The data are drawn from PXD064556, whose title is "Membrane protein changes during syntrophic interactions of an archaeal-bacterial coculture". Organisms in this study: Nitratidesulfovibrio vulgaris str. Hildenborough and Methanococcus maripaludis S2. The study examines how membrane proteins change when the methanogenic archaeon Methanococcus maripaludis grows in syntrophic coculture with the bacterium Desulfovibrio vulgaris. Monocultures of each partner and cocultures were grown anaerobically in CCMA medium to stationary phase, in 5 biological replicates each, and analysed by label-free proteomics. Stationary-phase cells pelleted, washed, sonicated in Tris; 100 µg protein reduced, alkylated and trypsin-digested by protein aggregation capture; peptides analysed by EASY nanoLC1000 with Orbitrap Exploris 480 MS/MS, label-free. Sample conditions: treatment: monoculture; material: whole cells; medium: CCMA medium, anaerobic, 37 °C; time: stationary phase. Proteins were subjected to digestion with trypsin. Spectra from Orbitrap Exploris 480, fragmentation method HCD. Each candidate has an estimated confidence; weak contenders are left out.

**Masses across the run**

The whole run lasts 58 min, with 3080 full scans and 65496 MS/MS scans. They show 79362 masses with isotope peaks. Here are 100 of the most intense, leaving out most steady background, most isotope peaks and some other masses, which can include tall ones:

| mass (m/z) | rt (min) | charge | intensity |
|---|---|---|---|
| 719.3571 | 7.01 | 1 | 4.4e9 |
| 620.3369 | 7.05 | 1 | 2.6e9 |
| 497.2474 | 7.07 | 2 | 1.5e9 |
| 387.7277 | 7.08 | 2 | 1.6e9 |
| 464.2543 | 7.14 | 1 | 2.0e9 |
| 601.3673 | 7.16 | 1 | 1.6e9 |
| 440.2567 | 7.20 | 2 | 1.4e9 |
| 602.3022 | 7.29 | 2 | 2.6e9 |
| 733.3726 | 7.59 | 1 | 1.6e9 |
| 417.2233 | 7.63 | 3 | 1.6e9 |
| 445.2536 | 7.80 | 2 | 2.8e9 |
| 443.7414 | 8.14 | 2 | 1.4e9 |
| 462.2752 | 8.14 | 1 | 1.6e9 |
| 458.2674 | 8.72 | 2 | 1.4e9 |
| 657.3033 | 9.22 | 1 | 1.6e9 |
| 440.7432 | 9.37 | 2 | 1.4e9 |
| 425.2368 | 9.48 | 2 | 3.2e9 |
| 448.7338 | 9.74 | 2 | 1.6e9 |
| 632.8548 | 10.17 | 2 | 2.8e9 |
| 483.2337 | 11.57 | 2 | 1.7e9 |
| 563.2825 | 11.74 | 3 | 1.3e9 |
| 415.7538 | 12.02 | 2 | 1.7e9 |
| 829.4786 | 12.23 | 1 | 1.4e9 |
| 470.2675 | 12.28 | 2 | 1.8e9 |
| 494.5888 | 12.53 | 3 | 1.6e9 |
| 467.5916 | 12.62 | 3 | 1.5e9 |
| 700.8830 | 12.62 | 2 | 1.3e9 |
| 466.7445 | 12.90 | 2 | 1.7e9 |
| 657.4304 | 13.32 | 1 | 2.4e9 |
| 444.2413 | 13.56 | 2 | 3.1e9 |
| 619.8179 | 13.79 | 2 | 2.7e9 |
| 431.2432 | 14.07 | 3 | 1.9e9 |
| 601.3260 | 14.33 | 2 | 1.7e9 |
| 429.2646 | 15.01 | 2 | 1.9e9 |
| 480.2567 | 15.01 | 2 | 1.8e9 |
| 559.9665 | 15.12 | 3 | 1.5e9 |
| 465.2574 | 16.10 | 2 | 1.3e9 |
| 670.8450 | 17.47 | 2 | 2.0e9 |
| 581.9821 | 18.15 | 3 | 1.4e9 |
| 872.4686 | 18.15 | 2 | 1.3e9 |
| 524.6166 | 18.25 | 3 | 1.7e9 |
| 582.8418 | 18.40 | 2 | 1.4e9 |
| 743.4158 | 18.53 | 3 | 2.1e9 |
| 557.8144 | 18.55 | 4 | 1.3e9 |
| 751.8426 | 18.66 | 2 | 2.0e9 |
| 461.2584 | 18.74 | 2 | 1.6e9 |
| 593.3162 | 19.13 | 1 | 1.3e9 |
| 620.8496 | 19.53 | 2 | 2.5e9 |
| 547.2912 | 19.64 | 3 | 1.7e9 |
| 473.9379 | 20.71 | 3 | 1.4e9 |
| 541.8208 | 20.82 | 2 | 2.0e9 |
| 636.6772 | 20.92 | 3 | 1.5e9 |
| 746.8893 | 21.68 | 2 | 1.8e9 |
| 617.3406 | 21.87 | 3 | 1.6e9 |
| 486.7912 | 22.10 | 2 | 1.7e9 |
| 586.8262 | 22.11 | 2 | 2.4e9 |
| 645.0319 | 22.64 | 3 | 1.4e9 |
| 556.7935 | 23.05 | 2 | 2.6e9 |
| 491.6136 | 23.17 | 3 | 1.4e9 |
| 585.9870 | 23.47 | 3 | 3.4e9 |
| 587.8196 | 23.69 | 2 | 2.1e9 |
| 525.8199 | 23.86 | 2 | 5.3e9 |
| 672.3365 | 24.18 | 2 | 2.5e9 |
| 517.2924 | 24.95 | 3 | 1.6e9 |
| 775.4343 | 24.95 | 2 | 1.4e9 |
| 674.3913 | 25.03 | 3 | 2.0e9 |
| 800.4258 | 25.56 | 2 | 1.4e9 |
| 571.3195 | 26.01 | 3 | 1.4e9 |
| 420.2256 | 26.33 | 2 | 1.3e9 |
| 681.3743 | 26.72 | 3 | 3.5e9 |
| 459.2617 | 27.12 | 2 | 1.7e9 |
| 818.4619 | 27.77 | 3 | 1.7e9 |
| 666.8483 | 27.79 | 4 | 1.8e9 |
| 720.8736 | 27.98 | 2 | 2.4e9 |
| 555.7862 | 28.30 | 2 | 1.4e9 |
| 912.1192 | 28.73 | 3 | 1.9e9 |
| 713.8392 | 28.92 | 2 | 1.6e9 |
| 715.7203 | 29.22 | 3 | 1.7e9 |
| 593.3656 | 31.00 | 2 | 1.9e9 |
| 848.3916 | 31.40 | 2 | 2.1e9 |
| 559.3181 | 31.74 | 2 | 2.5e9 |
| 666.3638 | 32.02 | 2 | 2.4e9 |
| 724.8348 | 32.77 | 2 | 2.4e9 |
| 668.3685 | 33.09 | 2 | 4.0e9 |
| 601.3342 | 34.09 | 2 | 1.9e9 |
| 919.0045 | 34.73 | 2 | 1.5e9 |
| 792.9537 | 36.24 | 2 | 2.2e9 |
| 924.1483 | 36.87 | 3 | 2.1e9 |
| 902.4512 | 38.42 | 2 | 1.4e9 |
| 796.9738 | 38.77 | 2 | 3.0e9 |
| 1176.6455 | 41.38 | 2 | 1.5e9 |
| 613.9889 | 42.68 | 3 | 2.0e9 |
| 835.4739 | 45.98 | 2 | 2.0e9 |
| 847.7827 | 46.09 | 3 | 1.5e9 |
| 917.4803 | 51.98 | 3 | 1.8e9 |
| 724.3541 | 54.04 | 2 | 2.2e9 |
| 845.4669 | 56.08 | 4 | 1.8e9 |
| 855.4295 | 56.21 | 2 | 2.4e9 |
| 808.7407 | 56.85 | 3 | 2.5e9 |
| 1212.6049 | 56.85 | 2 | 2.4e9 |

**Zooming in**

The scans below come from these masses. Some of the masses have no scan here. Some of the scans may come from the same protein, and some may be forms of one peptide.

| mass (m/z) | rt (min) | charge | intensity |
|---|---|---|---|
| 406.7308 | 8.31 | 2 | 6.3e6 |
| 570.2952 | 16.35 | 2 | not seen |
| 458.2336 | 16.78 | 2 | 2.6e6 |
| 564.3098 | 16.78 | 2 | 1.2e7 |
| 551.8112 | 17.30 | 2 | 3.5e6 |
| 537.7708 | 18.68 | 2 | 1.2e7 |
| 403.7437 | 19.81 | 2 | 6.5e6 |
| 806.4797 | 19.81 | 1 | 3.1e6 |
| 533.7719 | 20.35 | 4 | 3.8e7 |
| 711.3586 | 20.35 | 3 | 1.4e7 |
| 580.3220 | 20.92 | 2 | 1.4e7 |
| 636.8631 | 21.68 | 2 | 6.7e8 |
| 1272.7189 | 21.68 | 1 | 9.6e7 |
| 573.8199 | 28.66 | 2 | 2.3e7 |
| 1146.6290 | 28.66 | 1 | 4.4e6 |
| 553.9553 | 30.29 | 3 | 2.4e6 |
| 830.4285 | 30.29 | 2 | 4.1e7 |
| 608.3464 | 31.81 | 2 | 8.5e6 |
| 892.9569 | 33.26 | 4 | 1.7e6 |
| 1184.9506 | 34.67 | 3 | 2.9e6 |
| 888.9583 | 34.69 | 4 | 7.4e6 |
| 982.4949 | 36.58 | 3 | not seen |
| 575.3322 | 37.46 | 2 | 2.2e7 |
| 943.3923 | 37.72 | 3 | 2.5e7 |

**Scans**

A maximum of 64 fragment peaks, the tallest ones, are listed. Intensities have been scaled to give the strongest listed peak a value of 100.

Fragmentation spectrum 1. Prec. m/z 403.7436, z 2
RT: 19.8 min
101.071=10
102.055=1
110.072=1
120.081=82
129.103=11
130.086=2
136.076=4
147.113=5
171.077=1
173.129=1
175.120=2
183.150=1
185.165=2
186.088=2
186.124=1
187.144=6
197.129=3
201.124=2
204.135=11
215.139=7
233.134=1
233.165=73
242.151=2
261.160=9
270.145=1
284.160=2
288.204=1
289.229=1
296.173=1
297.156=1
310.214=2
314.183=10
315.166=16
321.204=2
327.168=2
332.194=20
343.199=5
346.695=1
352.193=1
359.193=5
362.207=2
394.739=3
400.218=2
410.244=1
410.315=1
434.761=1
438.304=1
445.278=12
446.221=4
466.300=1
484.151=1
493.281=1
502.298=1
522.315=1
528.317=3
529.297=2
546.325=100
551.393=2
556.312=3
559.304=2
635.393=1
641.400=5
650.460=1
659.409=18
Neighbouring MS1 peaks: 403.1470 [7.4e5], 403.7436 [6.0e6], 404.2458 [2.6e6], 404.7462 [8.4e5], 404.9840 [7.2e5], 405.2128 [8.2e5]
Peak assignments: 147.113 y1+, 204.135 y2+, 332.194 y3+, 445.278 y4+, 546.325 y5+, 659.409 y6+, 261.160 b2+, 362.207 b3+, 129.103 y1-H2O+, 130.086 y1-NH3+, 186.124 y2-H2O+, 314.183 y3-H2O+, 315.166 y3-NH3+, 528.317 y5-H2O+, 529.297 y5-NH3+, 641.400 y6-H2O+, 321.204 y6-H2O++, 233.165 a2+, 394.739 precursor-H2O++, 186.088 internal-QG, 187.144 internal-IT-CO, 197.129 internal-IT-H2O, 215.139 internal-IT, 242.151 internal-LQ, 343.199 internal-TLQ, 400.218 internal-TLQG, 101.071 imm. Q, 120.081 imm. F
Candidates:
1) FITLQGK [0.99]

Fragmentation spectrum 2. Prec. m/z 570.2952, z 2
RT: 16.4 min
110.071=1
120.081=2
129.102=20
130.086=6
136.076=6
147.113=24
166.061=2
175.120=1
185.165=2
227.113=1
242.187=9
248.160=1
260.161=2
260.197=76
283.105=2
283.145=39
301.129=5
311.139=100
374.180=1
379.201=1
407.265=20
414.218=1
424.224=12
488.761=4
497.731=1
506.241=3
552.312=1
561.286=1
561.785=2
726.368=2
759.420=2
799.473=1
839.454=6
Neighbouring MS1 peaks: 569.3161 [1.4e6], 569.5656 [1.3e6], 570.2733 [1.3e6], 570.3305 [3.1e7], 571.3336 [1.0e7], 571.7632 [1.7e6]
Peak assignments: 147.113 y1+, 248.160 y2+, 726.368 y6+, 839.454 y7+, 488.761 y8++, 301.129 b2+, 414.218 b3+, 129.102 y1-H2O+, 130.086 y1-NH3+, 561.286 precursor-H2O++, 561.785 precursor-NH3++, 110.071 imm. H, 136.076 imm. Y
Candidates:
1) YHLSEVYTK [0.85]

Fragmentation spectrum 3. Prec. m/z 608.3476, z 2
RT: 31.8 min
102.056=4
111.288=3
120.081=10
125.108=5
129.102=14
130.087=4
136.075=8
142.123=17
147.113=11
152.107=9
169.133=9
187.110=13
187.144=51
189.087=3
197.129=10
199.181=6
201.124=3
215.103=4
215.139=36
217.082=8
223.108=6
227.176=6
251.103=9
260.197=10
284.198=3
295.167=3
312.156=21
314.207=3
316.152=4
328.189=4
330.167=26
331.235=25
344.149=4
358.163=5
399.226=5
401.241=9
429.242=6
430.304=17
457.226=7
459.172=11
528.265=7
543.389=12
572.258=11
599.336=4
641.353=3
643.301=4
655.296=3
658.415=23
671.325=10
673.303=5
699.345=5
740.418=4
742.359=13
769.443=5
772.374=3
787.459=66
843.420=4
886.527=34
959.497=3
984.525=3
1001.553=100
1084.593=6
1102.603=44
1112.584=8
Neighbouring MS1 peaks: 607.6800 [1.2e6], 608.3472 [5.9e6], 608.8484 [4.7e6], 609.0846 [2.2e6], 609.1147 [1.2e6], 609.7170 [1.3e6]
Peak assignments: 147.113 y1+, 260.197 y2+, 331.235 y3+, 430.304 y4+, 543.389 y5+, 658.415 y6+, 787.459 y7+, 886.527 y8+, 1001.553 y9+, 1102.603 y10+, 215.139 b2+, 330.167 b3+, 673.303 b6+, 129.102 y1-H2O+, 130.087 y1-NH3+, 314.207 y3-NH3+, 769.443 y7-H2O+, 984.525 y9-NH3+, 1084.593 y10-H2O+, 197.129 b2-H2O+, 312.156 b3-H2O+, 655.296 b6-H2O+, 187.144 a2+, 599.336 precursor-H2O++, 187.110 internal-DV-CO, 189.087 internal-TD-CO, 215.103 internal-DV, 217.082 internal-TD, 284.198 internal-IVA, 316.152 internal-TDV, 328.189 internal-DIV, 344.149 internal-DVE, 358.163 internal-EDI, 399.226 internal-DIVA, 459.172 internal-DVED, 102.056 imm. E
Candidates:
1) LTDVEDIVALK [0.99]

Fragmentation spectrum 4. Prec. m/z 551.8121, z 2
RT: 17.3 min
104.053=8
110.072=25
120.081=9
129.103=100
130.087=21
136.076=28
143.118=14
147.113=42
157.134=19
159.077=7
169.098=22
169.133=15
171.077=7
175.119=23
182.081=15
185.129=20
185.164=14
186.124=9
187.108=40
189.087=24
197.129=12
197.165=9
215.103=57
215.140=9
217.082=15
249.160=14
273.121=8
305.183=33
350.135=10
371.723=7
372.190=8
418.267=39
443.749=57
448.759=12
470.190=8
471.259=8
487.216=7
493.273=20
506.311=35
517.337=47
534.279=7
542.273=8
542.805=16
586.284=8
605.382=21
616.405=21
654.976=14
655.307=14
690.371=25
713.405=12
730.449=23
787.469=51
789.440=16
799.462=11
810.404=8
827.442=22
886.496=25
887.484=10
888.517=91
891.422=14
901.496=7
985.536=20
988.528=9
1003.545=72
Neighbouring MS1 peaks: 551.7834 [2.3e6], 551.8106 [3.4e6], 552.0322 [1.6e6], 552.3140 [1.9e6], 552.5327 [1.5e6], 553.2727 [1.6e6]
Peak assignments: 147.113 y1+, 305.183 y3+, 418.267 y4+, 517.337 y5+, 616.405 y6+, 730.449 y7+, 787.469 y8+, 888.517 y9+, 1003.545 y10+, 215.103 b2+, 487.216 b5+, 586.284 b6+, 129.103 y1-H2O+, 130.087 y1-NH3+, 985.536 y10-H2O+, 493.273 y10-H2O++, 470.190 b5-NH3+, 187.108 a2+, 542.805 precursor-H2O++, 159.077 internal-TG, 189.087 internal-DT-CO, 217.082 internal-DT, 273.121 internal-TGN, 372.190 internal-TGNV
Candidates:
1) VDTGNVVLGTK [0.99]

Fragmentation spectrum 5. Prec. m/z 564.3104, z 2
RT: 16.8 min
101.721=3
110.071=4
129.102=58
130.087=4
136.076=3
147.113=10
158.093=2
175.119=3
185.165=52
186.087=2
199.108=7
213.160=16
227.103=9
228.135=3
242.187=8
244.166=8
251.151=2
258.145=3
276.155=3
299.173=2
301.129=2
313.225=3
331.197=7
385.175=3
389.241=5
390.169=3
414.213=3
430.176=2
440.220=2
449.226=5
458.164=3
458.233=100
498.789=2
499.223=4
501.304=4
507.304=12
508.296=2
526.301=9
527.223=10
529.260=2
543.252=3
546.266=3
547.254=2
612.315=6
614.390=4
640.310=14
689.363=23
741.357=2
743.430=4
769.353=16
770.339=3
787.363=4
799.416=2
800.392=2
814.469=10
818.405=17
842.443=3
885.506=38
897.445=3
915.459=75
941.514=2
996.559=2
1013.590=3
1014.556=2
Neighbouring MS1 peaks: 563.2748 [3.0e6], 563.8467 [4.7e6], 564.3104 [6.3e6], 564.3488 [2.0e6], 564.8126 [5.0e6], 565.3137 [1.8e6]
Peak assignments: 147.113 y1+, 276.155 y2+, 389.241 y3+, 526.301 y4+, 689.363 y5+, 818.405 y6+, 915.459 y7+, 458.233 y7++, 213.160 b2+, 129.102 y1-H2O+, 130.087 y1-NH3+, 258.145 y2-H2O+, 800.392 y6-H2O+, 897.445 y7-H2O+, 449.226 y7-H2O++, 185.165 a2+, 199.108 internal-PE-CO, 227.103 internal-PE, 251.151 internal-HL, 301.129 internal-YH, 390.169 internal-PEY, 414.213 internal-YHL, 527.223 internal-PEYH, 640.310 internal-PEYHL, 769.353 internal-PEYHLE, 110.071 imm. H, 136.076 imm. Y
Candidates:
1) IVPEYHLEK [0.99]

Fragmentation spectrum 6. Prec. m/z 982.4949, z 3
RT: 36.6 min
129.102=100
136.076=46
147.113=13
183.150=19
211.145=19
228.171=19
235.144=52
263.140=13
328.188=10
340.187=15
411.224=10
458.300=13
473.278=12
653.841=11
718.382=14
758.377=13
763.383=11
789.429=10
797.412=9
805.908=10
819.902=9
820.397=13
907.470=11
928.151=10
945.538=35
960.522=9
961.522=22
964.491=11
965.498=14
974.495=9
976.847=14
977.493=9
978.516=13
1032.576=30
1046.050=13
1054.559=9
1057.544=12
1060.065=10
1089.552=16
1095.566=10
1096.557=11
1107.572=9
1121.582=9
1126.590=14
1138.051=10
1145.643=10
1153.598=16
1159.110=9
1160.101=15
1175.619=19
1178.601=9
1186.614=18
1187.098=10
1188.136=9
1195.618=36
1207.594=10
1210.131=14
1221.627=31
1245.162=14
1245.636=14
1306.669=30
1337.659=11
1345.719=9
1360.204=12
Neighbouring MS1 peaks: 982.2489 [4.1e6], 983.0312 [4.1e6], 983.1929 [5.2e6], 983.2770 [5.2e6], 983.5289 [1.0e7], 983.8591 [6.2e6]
Peak assignments: none made
Candidates: no reliable match

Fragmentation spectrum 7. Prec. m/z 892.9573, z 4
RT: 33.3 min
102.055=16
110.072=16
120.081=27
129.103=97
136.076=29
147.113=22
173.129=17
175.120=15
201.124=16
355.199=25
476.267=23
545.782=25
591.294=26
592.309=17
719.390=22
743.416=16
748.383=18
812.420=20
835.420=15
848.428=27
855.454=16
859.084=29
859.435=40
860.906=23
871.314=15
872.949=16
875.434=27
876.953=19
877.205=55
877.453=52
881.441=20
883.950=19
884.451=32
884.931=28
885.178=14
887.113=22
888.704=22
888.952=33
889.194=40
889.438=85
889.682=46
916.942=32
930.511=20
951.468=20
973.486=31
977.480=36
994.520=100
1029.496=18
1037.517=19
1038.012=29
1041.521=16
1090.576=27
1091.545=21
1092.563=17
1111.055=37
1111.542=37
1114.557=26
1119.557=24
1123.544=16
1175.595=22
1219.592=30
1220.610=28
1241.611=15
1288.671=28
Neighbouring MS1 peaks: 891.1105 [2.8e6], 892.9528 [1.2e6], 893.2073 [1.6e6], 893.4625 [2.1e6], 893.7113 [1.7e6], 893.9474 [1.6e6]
Peak assignments: 175.120 y1+, 476.267 y4+, 591.294 y5+, 719.390 y6+, 848.428 y7+, 977.480 y8+, 1090.576 y9+, 545.782 y9++, 1219.592 y10+, 916.942 y15++, 973.486 y16++, 1037.517 y17++, 1111.055 y18++, 859.084 y21+++, 881.441 b7+, 994.520 b8+, 1220.610 b10+, 748.383 b12++, 812.420 b13++, 1175.595 b19++, 876.953 precursor-CH4SO++++, 888.704 precursor-NH3++++, 355.199 internal-PEK, 743.416 internal-PEKFQI, 102.055 imm. E, 120.081 imm. F, 136.076 imm. Y, 877.205 precursor-CH4SO++++ isotope, 877.453 precursor-CH4SO++++ 2nd isotope, 888.952 precursor-NH3++++ isotope, 1038.012 y17++ isotope
Candidates:
1) M(ox)FGYRPLIPEKFQIENQEIEIEEKDGMLR [0.99]

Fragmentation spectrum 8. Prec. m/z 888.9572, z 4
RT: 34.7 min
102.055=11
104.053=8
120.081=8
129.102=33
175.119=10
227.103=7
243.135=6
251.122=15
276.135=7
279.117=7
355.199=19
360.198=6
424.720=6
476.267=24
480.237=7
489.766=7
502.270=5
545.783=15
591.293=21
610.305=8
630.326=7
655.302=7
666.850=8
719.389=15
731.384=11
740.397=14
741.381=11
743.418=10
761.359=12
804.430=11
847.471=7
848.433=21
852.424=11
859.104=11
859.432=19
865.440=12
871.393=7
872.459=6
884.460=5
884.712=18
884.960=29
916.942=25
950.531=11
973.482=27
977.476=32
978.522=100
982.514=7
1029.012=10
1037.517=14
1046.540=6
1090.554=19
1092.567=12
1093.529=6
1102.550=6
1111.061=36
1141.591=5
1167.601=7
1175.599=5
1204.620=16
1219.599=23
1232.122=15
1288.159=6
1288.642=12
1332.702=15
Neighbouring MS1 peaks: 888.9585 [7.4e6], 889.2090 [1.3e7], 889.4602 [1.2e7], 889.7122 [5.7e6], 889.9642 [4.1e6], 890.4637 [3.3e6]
Against scan 7, the neutral mass is about 16.00 Da lighter. Shared peaks include that scan's y7+, y8+, y9+, y9++, y10+, y15++, y16++ and y17++. Moved by the same mass, divided by the ion's charge: that scan's b7+ to 865.440, b8+ to 978.522, b10+ to 1204.620, b12++ to 740.397, b13++ to 804.430.
Peak assignments: 175.119 y1+, 476.267 y4+, 591.293 y5+, 719.389 y6+, 360.198 y6++, 848.433 y7+, 424.720 y7++, 977.476 y8+, 1090.554 y9+, 545.783 y9++, 1219.599 y10+, 610.305 y10++, 852.424 y14++, 916.942 y15++, 973.482 y16++, 1037.517 y17++, 1288.159 y21++, 859.104 y21+++, 279.117 b2+, 655.302 b5+, 865.440 b7+, 978.522 b8+, 489.766 b8++, 1204.620 b10+, 1332.702 b11+, 740.397 b12++, 804.430 b13++, 982.514 b16++, 1046.540 b17++, 1111.061 b18++, 1167.601 b19++, 1232.122 b20++, 480.237 y8-H2O++, 1029.012 y17-NH3++, 731.384 b12-H2O++, 1102.550 b18-NH3++, 251.122 a2+, 950.531 a8+, 884.460 precursor-H2O++++, 227.103 internal-PE, 243.135 internal-IE, 276.135 internal-FQ, 355.199 internal-PEK, 502.270 internal-PEKF, 630.326 internal-PEKFQ, 102.055 imm. E, 104.053 imm. M, 120.081 imm. F, 859.432 y21+++ isotope, 884.712 precursor-H2O++++ isotope, 884.960 precursor-H2O++++ 2nd isotope
Candidates:
1) MFGYRPLIPEKFQIENQEIEIEEKDGMLR [0.99]

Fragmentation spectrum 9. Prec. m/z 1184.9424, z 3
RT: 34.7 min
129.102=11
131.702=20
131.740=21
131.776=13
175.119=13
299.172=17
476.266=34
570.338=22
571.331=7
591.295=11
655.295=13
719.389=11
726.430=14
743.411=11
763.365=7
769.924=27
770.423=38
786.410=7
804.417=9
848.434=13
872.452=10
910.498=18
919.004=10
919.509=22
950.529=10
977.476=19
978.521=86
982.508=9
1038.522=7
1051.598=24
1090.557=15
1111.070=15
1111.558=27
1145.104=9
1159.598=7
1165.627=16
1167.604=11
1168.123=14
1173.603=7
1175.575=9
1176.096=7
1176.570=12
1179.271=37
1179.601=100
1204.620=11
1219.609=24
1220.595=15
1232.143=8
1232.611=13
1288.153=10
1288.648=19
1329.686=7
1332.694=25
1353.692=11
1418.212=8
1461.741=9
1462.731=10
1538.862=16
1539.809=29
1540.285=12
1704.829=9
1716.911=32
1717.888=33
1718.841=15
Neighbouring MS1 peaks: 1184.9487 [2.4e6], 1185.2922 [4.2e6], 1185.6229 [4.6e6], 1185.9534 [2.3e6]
Same neutral mass as scan 8, at another charge and at about the same time. Shared peaks include that scan's y4+, y5+, y6+, y7+, y8+, y9+, y10+ and y21++.
Peak assignments: 175.119 y1+, 476.266 y4+, 591.295 y5+, 719.389 y6+, 848.434 y7+, 977.476 y8+, 1090.557 y9+, 1219.609 y10+, 1461.741 y12+, 1288.153 y21++, 655.295 b5+, 978.521 b8+, 1204.620 b10+, 1332.694 b11+, 804.417 b13++, 982.508 b16++, 1111.070 b18++, 1167.604 b19++, 1232.143 b20++, 1288.648 b21++, 1462.731 b12-NH3+, 950.529 a8+, 1179.271 precursor-NH3+++, 743.411 internal-PEKFQI, 1179.601 precursor-NH3+++ isotope
Candidates:
1) MFGYRPLIPEKFQIENQEIEIEEKDGMLR [0.99]

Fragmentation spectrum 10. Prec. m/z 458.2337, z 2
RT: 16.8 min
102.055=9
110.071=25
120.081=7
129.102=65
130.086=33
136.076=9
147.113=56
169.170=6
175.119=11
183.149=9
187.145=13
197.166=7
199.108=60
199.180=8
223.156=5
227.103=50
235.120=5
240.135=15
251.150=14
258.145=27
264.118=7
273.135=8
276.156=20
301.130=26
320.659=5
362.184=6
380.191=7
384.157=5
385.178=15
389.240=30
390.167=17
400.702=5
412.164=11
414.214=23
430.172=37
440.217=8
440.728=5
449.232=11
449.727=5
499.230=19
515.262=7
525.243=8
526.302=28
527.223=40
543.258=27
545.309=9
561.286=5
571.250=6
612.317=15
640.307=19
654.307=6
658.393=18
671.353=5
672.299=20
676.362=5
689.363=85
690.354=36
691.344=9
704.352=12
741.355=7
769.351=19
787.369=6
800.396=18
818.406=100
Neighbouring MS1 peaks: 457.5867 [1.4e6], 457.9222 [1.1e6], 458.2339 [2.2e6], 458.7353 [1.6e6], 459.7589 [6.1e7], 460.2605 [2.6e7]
Compared with scan 5, the neutral mass is about 212.15 Da lighter. The two peak together, so the shorter may have broken off the longer in the ion source. Shared peaks include that scan's y1+, y2+, y3+, y4+, y5+ and y6+.
Peak assignments: 147.113 y1+, 276.156 y2+, 389.240 y3+, 526.302 y4+, 689.363 y5+, 818.406 y6+, 227.103 b2+, 390.167 b3+, 527.223 b4+, 264.118 b4++, 640.307 b5+, 320.659 b5++, 769.351 b6+, 385.178 b6++, 129.102 y1-H2O+, 130.086 y1-NH3+, 258.145 y2-H2O+, 671.353 y5-H2O+, 800.396 y6-H2O+, 400.702 y6-H2O++, 199.108 a2+, 499.230 a4+, 612.317 a5+, 741.355 a6+, 449.232 precursor-H2O++, 223.156 internal-HL-CO, 251.150 internal-HL, 273.135 internal-YH-CO, 301.130 internal-YH, 362.184 internal-HLE-H2O, 380.191 internal-HLE, 412.164 internal-EYH-H2O, 414.214 internal-YHL, 430.172 internal-EYH, 543.258 internal-EYHL, 102.055 imm. E, 110.071 imm. H, 136.076 imm. Y
Candidates:
1) PEYHLEK [0.99]

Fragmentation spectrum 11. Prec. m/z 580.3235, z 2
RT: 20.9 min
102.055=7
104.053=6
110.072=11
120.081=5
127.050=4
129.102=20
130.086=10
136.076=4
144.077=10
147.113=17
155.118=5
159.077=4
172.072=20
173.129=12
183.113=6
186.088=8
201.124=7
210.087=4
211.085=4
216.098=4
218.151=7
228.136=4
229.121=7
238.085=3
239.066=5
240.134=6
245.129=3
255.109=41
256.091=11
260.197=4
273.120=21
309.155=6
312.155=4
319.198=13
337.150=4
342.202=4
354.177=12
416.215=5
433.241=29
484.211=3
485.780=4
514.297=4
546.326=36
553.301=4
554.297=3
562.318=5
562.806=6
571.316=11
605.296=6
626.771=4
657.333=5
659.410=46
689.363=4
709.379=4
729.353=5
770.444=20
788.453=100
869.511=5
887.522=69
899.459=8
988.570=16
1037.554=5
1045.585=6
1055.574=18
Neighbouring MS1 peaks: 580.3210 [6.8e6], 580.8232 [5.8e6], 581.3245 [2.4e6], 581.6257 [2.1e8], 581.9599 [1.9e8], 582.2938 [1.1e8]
Peak assignments: 147.113 y1+, 218.151 y2+, 319.198 y3+, 433.241 y4+, 546.326 y5+, 659.410 y6+, 788.453 y7+, 887.522 y8+, 988.570 y9+, 1045.585 y10+, 172.072 b2+, 273.120 b3+, 129.102 y1-H2O+, 130.086 y1-NH3+, 201.124 y2-NH3+, 416.215 y4-NH3+, 770.444 y7-H2O+, 869.511 y8-H2O+, 485.780 y9-H2O++, 514.297 y10-H2O++, 255.109 b3-H2O+, 256.091 b3-NH3+, 354.177 b4-H2O+, 144.077 a2+, 571.316 precursor-H2O++, 159.077 internal-GT, 216.098 internal-NT, 228.136 internal-LN, 229.121 internal-VE, 342.202 internal-VEL, 102.055 imm. E
Candidates:
1) NGTVELLNTAK [0.50]
2) NGTVEILNTAK [0.50]

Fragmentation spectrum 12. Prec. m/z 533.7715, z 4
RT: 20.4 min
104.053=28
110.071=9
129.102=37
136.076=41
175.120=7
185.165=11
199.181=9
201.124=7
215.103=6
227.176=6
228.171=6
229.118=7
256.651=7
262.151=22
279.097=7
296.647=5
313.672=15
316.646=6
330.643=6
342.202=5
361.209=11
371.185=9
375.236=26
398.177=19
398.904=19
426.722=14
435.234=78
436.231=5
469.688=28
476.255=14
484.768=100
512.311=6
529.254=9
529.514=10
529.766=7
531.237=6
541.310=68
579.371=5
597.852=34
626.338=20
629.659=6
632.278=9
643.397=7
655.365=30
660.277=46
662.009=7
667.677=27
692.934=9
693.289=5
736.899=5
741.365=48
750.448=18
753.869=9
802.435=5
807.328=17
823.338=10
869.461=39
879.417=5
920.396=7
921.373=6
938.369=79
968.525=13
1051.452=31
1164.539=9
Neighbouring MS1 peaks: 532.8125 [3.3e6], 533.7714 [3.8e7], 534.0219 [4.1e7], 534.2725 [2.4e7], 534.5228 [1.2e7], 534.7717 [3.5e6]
Peak assignments: 175.120 y1+, 262.151 y2+, 375.236 y3+, 256.651 y4++, 626.338 y5+, 313.672 y5++, 741.365 y6+, 371.185 y6++, 869.461 y7+, 435.234 y7++, 968.525 y8+, 484.768 y8++, 541.310 y9++, 361.209 y9+++, 597.852 y10++, 398.904 y10+++, 655.365 y11++, 736.899 y12++, 629.659 y15+++, 667.677 y16+++, 531.237 b4+, 660.277 b5+, 330.643 b5++, 823.338 b6+, 938.369 b7+, 469.688 b7++, 1051.452 b8+, 1164.539 b9+, 753.869 b12++, 879.417 b14++, 426.722 y7-NH3++, 476.255 y8-NH3++, 529.514 precursor-NH3++++, 199.181 internal-LL-CO, 201.124 internal-IS, 227.176 internal-LL, 228.171 internal-VK, 229.118 internal-DL, 279.097 internal-YD, 342.202 internal-DLL, 104.053 imm. M, 110.071 imm. H, 136.076 imm. Y, 529.766 precursor-NH3++++ isotope
Candidates:
1) MNREEYDLLVKDNHISR [0.99]

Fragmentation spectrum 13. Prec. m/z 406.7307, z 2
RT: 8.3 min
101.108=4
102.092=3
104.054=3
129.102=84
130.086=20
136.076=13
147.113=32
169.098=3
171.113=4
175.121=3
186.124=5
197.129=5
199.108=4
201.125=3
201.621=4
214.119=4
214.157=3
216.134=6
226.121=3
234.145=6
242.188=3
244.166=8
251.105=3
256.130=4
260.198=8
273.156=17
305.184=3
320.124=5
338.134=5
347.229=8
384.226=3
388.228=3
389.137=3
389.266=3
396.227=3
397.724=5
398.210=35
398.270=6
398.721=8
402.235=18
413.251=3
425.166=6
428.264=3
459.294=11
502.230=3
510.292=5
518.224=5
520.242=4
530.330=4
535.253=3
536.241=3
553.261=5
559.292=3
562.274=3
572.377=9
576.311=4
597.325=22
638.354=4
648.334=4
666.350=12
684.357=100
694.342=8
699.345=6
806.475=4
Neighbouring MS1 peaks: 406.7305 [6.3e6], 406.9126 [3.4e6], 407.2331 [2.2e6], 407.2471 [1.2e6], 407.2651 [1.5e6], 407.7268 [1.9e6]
Peak assignments: 147.113 y1+, 260.198 y2+, 347.229 y3+, 510.292 y4+, 597.325 y5+, 684.357 y6+, 216.134 b2+, 553.261 b5+, 666.350 b6+, 129.102 y1-H2O+, 130.086 y1-NH3+, 242.188 y2-H2O+, 199.108 b2-NH3+, 535.253 b5-H2O+, 536.241 b5-NH3+, 648.334 b6-H2O+, 101.108 a1+, 638.354 a6+, 397.724 precursor-H2O++, 201.125 internal-SL, 251.105 internal-SY, 320.124 internal-SSY-H2O, 338.134 internal-SSY, 425.166 internal-SSYS, 136.076 imm. Y
Candidates:
1) KSSYSLK [0.99]

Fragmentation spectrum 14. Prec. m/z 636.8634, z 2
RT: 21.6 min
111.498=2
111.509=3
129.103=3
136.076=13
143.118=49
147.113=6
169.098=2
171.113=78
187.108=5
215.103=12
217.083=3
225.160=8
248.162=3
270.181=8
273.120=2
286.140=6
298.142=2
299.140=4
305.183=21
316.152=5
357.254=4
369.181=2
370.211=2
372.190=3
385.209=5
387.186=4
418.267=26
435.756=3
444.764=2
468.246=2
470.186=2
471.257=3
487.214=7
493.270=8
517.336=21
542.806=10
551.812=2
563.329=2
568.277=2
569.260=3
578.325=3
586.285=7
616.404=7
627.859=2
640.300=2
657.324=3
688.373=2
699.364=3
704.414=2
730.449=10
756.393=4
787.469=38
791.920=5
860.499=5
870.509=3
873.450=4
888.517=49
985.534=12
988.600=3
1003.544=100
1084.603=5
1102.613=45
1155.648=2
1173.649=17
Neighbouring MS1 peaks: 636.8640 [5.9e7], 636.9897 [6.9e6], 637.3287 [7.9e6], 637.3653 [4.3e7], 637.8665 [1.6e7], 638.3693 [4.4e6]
Compared with scan 4, the neutral mass is about 170.10 Da heavier. Shared peaks include scan 4's y3+, y4+, y5+, y6+, y7+, y8+, y9+ and y10+. Shifted by that mass: scan 4's b2+ to 385.209 (b4+ here), b5+ to 657.324 (b7+ here), b6+ to 756.393 (b8+ here).
Peak assignments: 147.113 y1+, 248.162 y2+, 305.183 y3+, 418.267 y4+, 517.336 y5+, 616.404 y6+, 730.449 y7+, 787.469 y8+, 888.517 y9+, 444.764 y9++, 1003.544 y10+, 1102.613 y11+, 551.812 y11++, 1173.649 y12+, 171.113 b2+, 270.181 b3+, 385.209 b4+, 657.324 b7+, 756.393 b8+, 129.103 y1-H2O+, 870.509 y9-H2O+, 435.756 y9-H2O++, 985.534 y10-H2O+, 493.270 y10-H2O++, 1084.603 y11-H2O+, 542.806 y11-H2O++, 1155.648 y12-H2O+, 578.325 y12-H2O++, 468.246 b5-H2O+, 640.300 b7-NH3+, 143.118 a2+, 627.859 precursor-H2O++, 187.108 internal-VD-CO, 215.103 internal-VD, 217.083 internal-DT, 273.120 internal-TGN, 286.140 internal-AVD, 298.142 internal-VDT-H2O, 316.152 internal-VDT, 370.211 internal-GNVV, 372.190 internal-TGNV, 387.186 internal-AVDT
Candidates:
1) VAVDTGNVVLGTK [0.99]

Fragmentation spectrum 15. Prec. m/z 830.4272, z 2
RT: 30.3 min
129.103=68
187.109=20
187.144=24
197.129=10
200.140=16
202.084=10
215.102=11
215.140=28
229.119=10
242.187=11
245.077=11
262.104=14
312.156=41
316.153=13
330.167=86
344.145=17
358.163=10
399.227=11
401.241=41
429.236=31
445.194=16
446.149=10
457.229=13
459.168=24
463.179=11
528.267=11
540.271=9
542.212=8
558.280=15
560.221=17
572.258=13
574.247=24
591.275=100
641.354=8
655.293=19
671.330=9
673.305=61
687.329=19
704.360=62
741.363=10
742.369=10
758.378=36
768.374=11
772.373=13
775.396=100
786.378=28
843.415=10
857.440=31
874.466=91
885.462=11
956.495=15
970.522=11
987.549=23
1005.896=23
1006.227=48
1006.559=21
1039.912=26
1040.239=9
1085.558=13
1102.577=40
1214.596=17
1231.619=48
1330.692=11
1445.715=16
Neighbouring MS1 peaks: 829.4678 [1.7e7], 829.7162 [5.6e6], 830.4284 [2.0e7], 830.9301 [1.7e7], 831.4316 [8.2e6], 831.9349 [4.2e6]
Against scan 3, this peptide measures about 444.16 Da heavier. Recurring here: scan 3's b2+, b3+ and b6+. Shifted by that mass: that scan's y1+ to 591.275 (y5+ here), y2+ to 704.360 (y6+ here), y3+ to 775.396 (y7+ here), y4+ to 874.466 (y8+ here), y5+ to 987.549 (y9+ here).
Peak assignments: 262.104 y2+, 463.179 y4+, 591.275 y5+, 704.360 y6+, 775.396 y7+, 874.466 y8+, 987.549 y9+, 1102.577 y10+, 1231.619 y11+, 1330.692 y12+, 1445.715 y13+, 215.140 b2+, 330.167 b3+, 429.236 b4+, 558.280 b5+, 673.305 b6+, 885.462 b8+, 956.495 b9+, 245.077 y2-NH3+, 446.149 y4-NH3+, 574.247 y5-NH3+, 687.329 y6-NH3+, 857.440 y8-NH3+, 970.522 y9-NH3+, 1085.558 y10-NH3+, 1214.596 y11-NH3+, 197.129 b2-H2O+, 312.156 b3-H2O+, 540.271 b5-H2O+, 655.293 b6-H2O+, 768.374 b7-H2O+, 187.144 a2+, 401.241 a4+, 187.109 internal-DV-CO, 202.084 internal-NS, 215.102 internal-DV, 229.119 internal-VE, 242.187 internal-LK, 316.153 internal-TDV, 344.145 internal-DVE, 358.163 internal-EDI, 399.227 internal-DIVA, 445.194 internal-TDVE, 457.229 internal-VEDI
Candidates:
1) LTDVEDIVALKNSNE [0.99]

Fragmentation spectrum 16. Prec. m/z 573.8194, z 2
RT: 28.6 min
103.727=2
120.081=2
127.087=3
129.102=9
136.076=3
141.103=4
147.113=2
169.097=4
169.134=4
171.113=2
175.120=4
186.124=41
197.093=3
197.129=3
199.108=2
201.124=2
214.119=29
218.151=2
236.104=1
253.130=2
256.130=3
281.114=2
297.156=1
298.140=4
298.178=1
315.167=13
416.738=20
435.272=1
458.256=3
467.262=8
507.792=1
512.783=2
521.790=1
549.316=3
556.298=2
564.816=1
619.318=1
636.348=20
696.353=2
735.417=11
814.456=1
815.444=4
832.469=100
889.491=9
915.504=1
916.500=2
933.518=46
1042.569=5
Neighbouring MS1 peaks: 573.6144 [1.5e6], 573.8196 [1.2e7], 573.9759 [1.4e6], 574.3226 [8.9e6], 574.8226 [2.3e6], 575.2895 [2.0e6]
Peak assignments: 175.120 y1+, 435.272 y3+, 549.316 y4+, 636.348 y5+, 735.417 y6+, 832.469 y7+, 416.738 y7++, 933.518 y8+, 467.262 y8++, 214.119 b2+, 315.167 b3+, 619.318 y5-NH3+, 814.456 y7-H2O+, 815.444 y7-NH3+, 915.504 y8-H2O+, 458.256 y8-H2O++, 507.792 y9-H2O++, 197.093 b2-NH3+, 297.156 b3-H2O+, 298.140 b3-NH3+, 186.124 a2+, 564.816 precursor-H2O++, 169.134 internal-PV-CO, 171.113 internal-TP-CO, 197.129 internal-PV, 199.108 internal-TP, 201.124 internal-VT, 298.178 internal-VTP, 120.081 imm. F
Candidates:
1) NVTPVSNFLR [0.99]

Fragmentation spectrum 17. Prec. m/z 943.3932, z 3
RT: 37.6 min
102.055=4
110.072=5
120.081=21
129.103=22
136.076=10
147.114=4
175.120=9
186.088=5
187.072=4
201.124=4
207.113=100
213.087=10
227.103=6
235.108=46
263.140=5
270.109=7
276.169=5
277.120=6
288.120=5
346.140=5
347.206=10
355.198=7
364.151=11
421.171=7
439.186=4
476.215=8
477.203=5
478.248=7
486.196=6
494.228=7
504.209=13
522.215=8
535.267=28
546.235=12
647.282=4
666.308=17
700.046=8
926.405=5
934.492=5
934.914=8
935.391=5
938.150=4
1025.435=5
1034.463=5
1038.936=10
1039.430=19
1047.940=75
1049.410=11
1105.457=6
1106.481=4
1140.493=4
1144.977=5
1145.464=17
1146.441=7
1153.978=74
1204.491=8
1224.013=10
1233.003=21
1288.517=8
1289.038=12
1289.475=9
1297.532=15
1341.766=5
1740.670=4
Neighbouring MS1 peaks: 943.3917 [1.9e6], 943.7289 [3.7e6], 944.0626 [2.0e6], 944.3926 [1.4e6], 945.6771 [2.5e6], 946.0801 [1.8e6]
Peak assignments: none made
Candidates: no confident match

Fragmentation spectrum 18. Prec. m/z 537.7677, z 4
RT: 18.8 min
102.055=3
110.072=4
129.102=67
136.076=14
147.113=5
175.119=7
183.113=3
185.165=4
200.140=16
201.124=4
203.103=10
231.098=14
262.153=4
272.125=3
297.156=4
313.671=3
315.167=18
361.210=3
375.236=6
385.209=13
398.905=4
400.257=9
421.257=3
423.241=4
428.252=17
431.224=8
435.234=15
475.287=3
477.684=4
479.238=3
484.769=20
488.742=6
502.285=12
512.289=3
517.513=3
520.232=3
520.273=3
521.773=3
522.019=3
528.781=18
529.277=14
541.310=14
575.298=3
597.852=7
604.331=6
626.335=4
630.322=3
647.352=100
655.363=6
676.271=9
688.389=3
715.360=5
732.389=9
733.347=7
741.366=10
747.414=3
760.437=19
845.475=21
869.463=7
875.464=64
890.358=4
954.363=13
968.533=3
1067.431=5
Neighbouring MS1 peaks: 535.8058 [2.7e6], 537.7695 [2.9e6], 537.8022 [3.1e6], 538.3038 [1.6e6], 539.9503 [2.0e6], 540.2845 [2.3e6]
Against scan 12, this peptide measures about 15.98 Da heavier. Shared peaks include scan 12's y7++, y8+, y8++, y9++, y9+++, y10++, y10+++ and y11++. Shifted by that mass, divided by the ion's charge: scan 12's b5+ to 676.271, b7+ to 954.363, b7++ to 477.684, b8+ to 1067.431.
Peak assignments: 175.119 y1+, 262.153 y2+, 375.236 y3+, 512.289 y4+, 626.335 y5+, 313.671 y5++, 741.366 y6+, 869.463 y7+, 435.234 y7++, 968.533 y8+, 484.769 y8++, 541.310 y9++, 361.210 y9+++, 597.852 y10++, 398.905 y10+++, 655.363 y11++, 676.271 b5+, 954.363 b7+, 477.684 b7++, 1067.431 b8+, 521.773 precursor-CH4SO++++, 102.055 imm. E, 110.072 imm. H, 136.076 imm. Y, 522.019 precursor-CH4SO++++ isotope
Candidates:
1) M(ox)NREEYDLLVKDNHISR [0.99]
Likely also present: AKDIPEFVR/2 at m/z 537.80, with 200.140 b2+, 315.167 b3+, 421.257 y3+, 428.252 b4+, 647.352 y5+, 760.437 y6+, 875.464 y7+

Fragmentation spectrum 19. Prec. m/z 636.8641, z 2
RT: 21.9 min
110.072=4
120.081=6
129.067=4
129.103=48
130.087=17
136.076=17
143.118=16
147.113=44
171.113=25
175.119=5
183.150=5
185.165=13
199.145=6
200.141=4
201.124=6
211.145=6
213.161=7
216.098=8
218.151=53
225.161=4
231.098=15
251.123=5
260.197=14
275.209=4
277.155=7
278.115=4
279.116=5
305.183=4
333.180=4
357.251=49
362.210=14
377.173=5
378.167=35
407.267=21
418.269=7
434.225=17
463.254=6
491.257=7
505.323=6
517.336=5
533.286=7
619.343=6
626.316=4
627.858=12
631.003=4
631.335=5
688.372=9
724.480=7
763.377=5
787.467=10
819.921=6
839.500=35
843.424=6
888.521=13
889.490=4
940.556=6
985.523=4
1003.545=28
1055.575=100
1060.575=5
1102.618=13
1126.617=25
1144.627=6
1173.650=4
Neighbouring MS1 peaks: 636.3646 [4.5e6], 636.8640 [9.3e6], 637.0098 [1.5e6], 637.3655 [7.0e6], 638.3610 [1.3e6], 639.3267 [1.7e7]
Same precursor as scan 14 and at about the same time. The peaks in common include scan 14's y3+, y4+, y5+, y8+, y9+, y10+, y11+ and y12+.
Peak assignments: 147.113 y1+, 305.183 y3+, 418.269 y4+, 517.336 y5+, 787.467 y8+, 888.521 y9+, 1003.545 y10+, 1102.618 y11+, 1173.650 y12+, 171.113 b2+, 1126.617 b12+, 129.103 y1-H2O+, 130.087 y1-NH3+, 143.118 a2+, 627.858 precursor-H2O++
Candidates:
1) VAVDTGNVVLGTK [0.99]
Likely also present: LVLRLEDTDAK/2 at m/z 636.86, with 213.161 b2+, 218.151 y2+, 333.180 y3+, 434.225 y4+, 839.500 b7+, 1055.575 b9+

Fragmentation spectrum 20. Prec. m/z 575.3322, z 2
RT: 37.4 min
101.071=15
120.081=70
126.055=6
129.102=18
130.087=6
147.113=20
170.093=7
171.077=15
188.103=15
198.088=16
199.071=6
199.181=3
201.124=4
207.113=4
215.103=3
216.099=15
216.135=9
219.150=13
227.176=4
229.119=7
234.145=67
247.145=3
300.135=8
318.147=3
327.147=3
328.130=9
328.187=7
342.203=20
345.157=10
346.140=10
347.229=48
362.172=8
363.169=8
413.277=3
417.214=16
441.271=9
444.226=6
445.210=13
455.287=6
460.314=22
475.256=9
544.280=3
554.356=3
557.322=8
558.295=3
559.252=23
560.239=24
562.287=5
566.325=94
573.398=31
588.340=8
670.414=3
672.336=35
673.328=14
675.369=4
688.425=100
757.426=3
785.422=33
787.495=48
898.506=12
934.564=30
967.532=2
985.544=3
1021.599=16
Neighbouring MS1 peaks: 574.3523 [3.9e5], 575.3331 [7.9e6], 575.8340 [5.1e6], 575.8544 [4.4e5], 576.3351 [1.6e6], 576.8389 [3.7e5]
Peak assignments: 147.113 y1+, 234.145 y2+, 347.229 y3+, 460.314 y4+, 573.398 y5+, 688.425 y6+, 787.495 y7+, 934.564 y8+, 1021.599 y9+, 216.099 b2+, 363.169 b3+, 129.102 y1-H2O+, 130.087 y1-NH3+, 216.135 y2-H2O+, 670.414 y6-H2O+, 198.088 b2-H2O+, 199.071 b2-NH3+, 345.157 b3-H2O+, 346.140 b3-NH3+, 444.226 b4-H2O+, 445.210 b4-NH3+, 559.252 b5-H2O+, 560.239 b5-NH3+, 672.336 b6-H2O+, 785.422 b7-H2O+, 898.506 b8-H2O+, 985.544 b9-H2O+, 101.071 a1+, 188.103 a2+, 566.325 precursor-H2O++, 199.181 internal-LI-CO, 201.124 internal-IS, 215.103 internal-VD, 219.150 internal-FV-CO, 227.176 internal-LI, 229.119 internal-DL, 247.145 internal-FV, 328.187 internal-VDL, 342.203 internal-DLI, 362.172 internal-FVD, 441.271 internal-VDLI, 455.287 internal-DLII, 475.256 internal-FVDL, 120.081 imm. F
Candidates:
1) QSFVDLIISK [0.99]

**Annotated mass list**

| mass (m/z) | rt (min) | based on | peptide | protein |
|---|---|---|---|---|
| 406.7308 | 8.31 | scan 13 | KSSYSLK | Conserved hypothetical archaeal protein (Q6LZT8) |
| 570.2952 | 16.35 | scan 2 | YHLSEVYTK | Conserved hypothetical archaeal protein (Q6LZT8) |
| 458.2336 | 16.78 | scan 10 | PEYHLEK | Pyridoxamine 5'-phosphate oxidase (Q6LYX7) |
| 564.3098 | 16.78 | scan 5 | IVPEYHLEK | Pyridoxamine 5'-phosphate oxidase (Q6LYX7) |
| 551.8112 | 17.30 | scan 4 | VDTGNVVLGTK | rpl30e |
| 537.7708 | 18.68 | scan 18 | M(ox)NREEYDLLVKDNHISR | Pyridoxamine 5'-phosphate oxidase (Q6LYX7) |
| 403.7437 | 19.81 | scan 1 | FITLQGK | Pyridoxamine 5'-phosphate oxidase (Q6LYX7) |
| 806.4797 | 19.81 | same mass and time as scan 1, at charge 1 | FITLQGK | Pyridoxamine 5'-phosphate oxidase (Q6LYX7) |
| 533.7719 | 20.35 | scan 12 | MNREEYDLLVKDNHISR | Pyridoxamine 5'-phosphate oxidase (Q6LYX7) |
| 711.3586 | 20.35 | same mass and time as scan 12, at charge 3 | MNREEYDLLVKDNHISR | Pyridoxamine 5'-phosphate oxidase (Q6LYX7) |
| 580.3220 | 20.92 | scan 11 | NGTVELLNTAK (I or L uncertain) | Conserved hypothetical archaeal protein (Q6LZT8) |
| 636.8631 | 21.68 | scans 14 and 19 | VAVDTGNVVLGTK | rpl30e |
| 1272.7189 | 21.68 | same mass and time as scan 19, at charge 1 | VAVDTGNVVLGTK | rpl30e |
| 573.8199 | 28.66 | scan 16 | NVTPVSNFLR | Conserved hypothetical archaeal protein (Q6LZT8) |
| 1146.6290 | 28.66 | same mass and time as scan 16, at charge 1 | NVTPVSNFLR | Conserved hypothetical archaeal protein (Q6LZT8) |
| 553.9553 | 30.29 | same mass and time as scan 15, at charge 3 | LTDVEDIVALKNSNE | Pyridoxamine 5'-phosphate oxidase (Q6LYX7) |
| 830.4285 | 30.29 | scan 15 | LTDVEDIVALKNSNE | Pyridoxamine 5'-phosphate oxidase (Q6LYX7) |
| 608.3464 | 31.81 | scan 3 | LTDVEDIVALK | Pyridoxamine 5'-phosphate oxidase (Q6LYX7) |
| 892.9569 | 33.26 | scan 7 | M(ox)FGYRPLIPEKFQIENQEIEIEEKDGMLR | Conserved hypothetical archaeal protein (Q6LZT8) |
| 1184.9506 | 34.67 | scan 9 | MFGYRPLIPEKFQIENQEIEIEEKDGMLR | Conserved hypothetical archaeal protein (Q6LZT8) |
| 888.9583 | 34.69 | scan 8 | MFGYRPLIPEKFQIENQEIEIEEKDGMLR | Conserved hypothetical archaeal protein (Q6LZT8) |
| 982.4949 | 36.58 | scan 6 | unassigned | - |
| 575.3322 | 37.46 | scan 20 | QSFVDLIISK | Pyridoxamine 5'-phosphate oxidase (Q6LYX7) |
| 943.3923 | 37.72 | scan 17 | unassigned | - |

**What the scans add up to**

- Scans 1, 3, 5, 10, 12, 15, 18 and 20: 7 peptides of Pyridoxamine 5'-phosphate oxidase (MMP0852, Q6LYX7). These scans cover residues 8-24, 83-98, 104-113 and 145-159 of its 159 residues.
- Scans 2, 7, 8, 9, 11, 13 and 16: 5 peptides of Conserved hypothetical archaeal protein (MMP0535, Q6LZT8). These scans cover residues 1-29, 41-47, 120-128, 180-190 and 201-210 of its 212 residues.
- Scans 4, 14 and 19: 2 peptides of Large ribosomal subunit protein eL30 (rpl30e, Q6LXI6). These scans cover residues 9-21 of its 100 residues.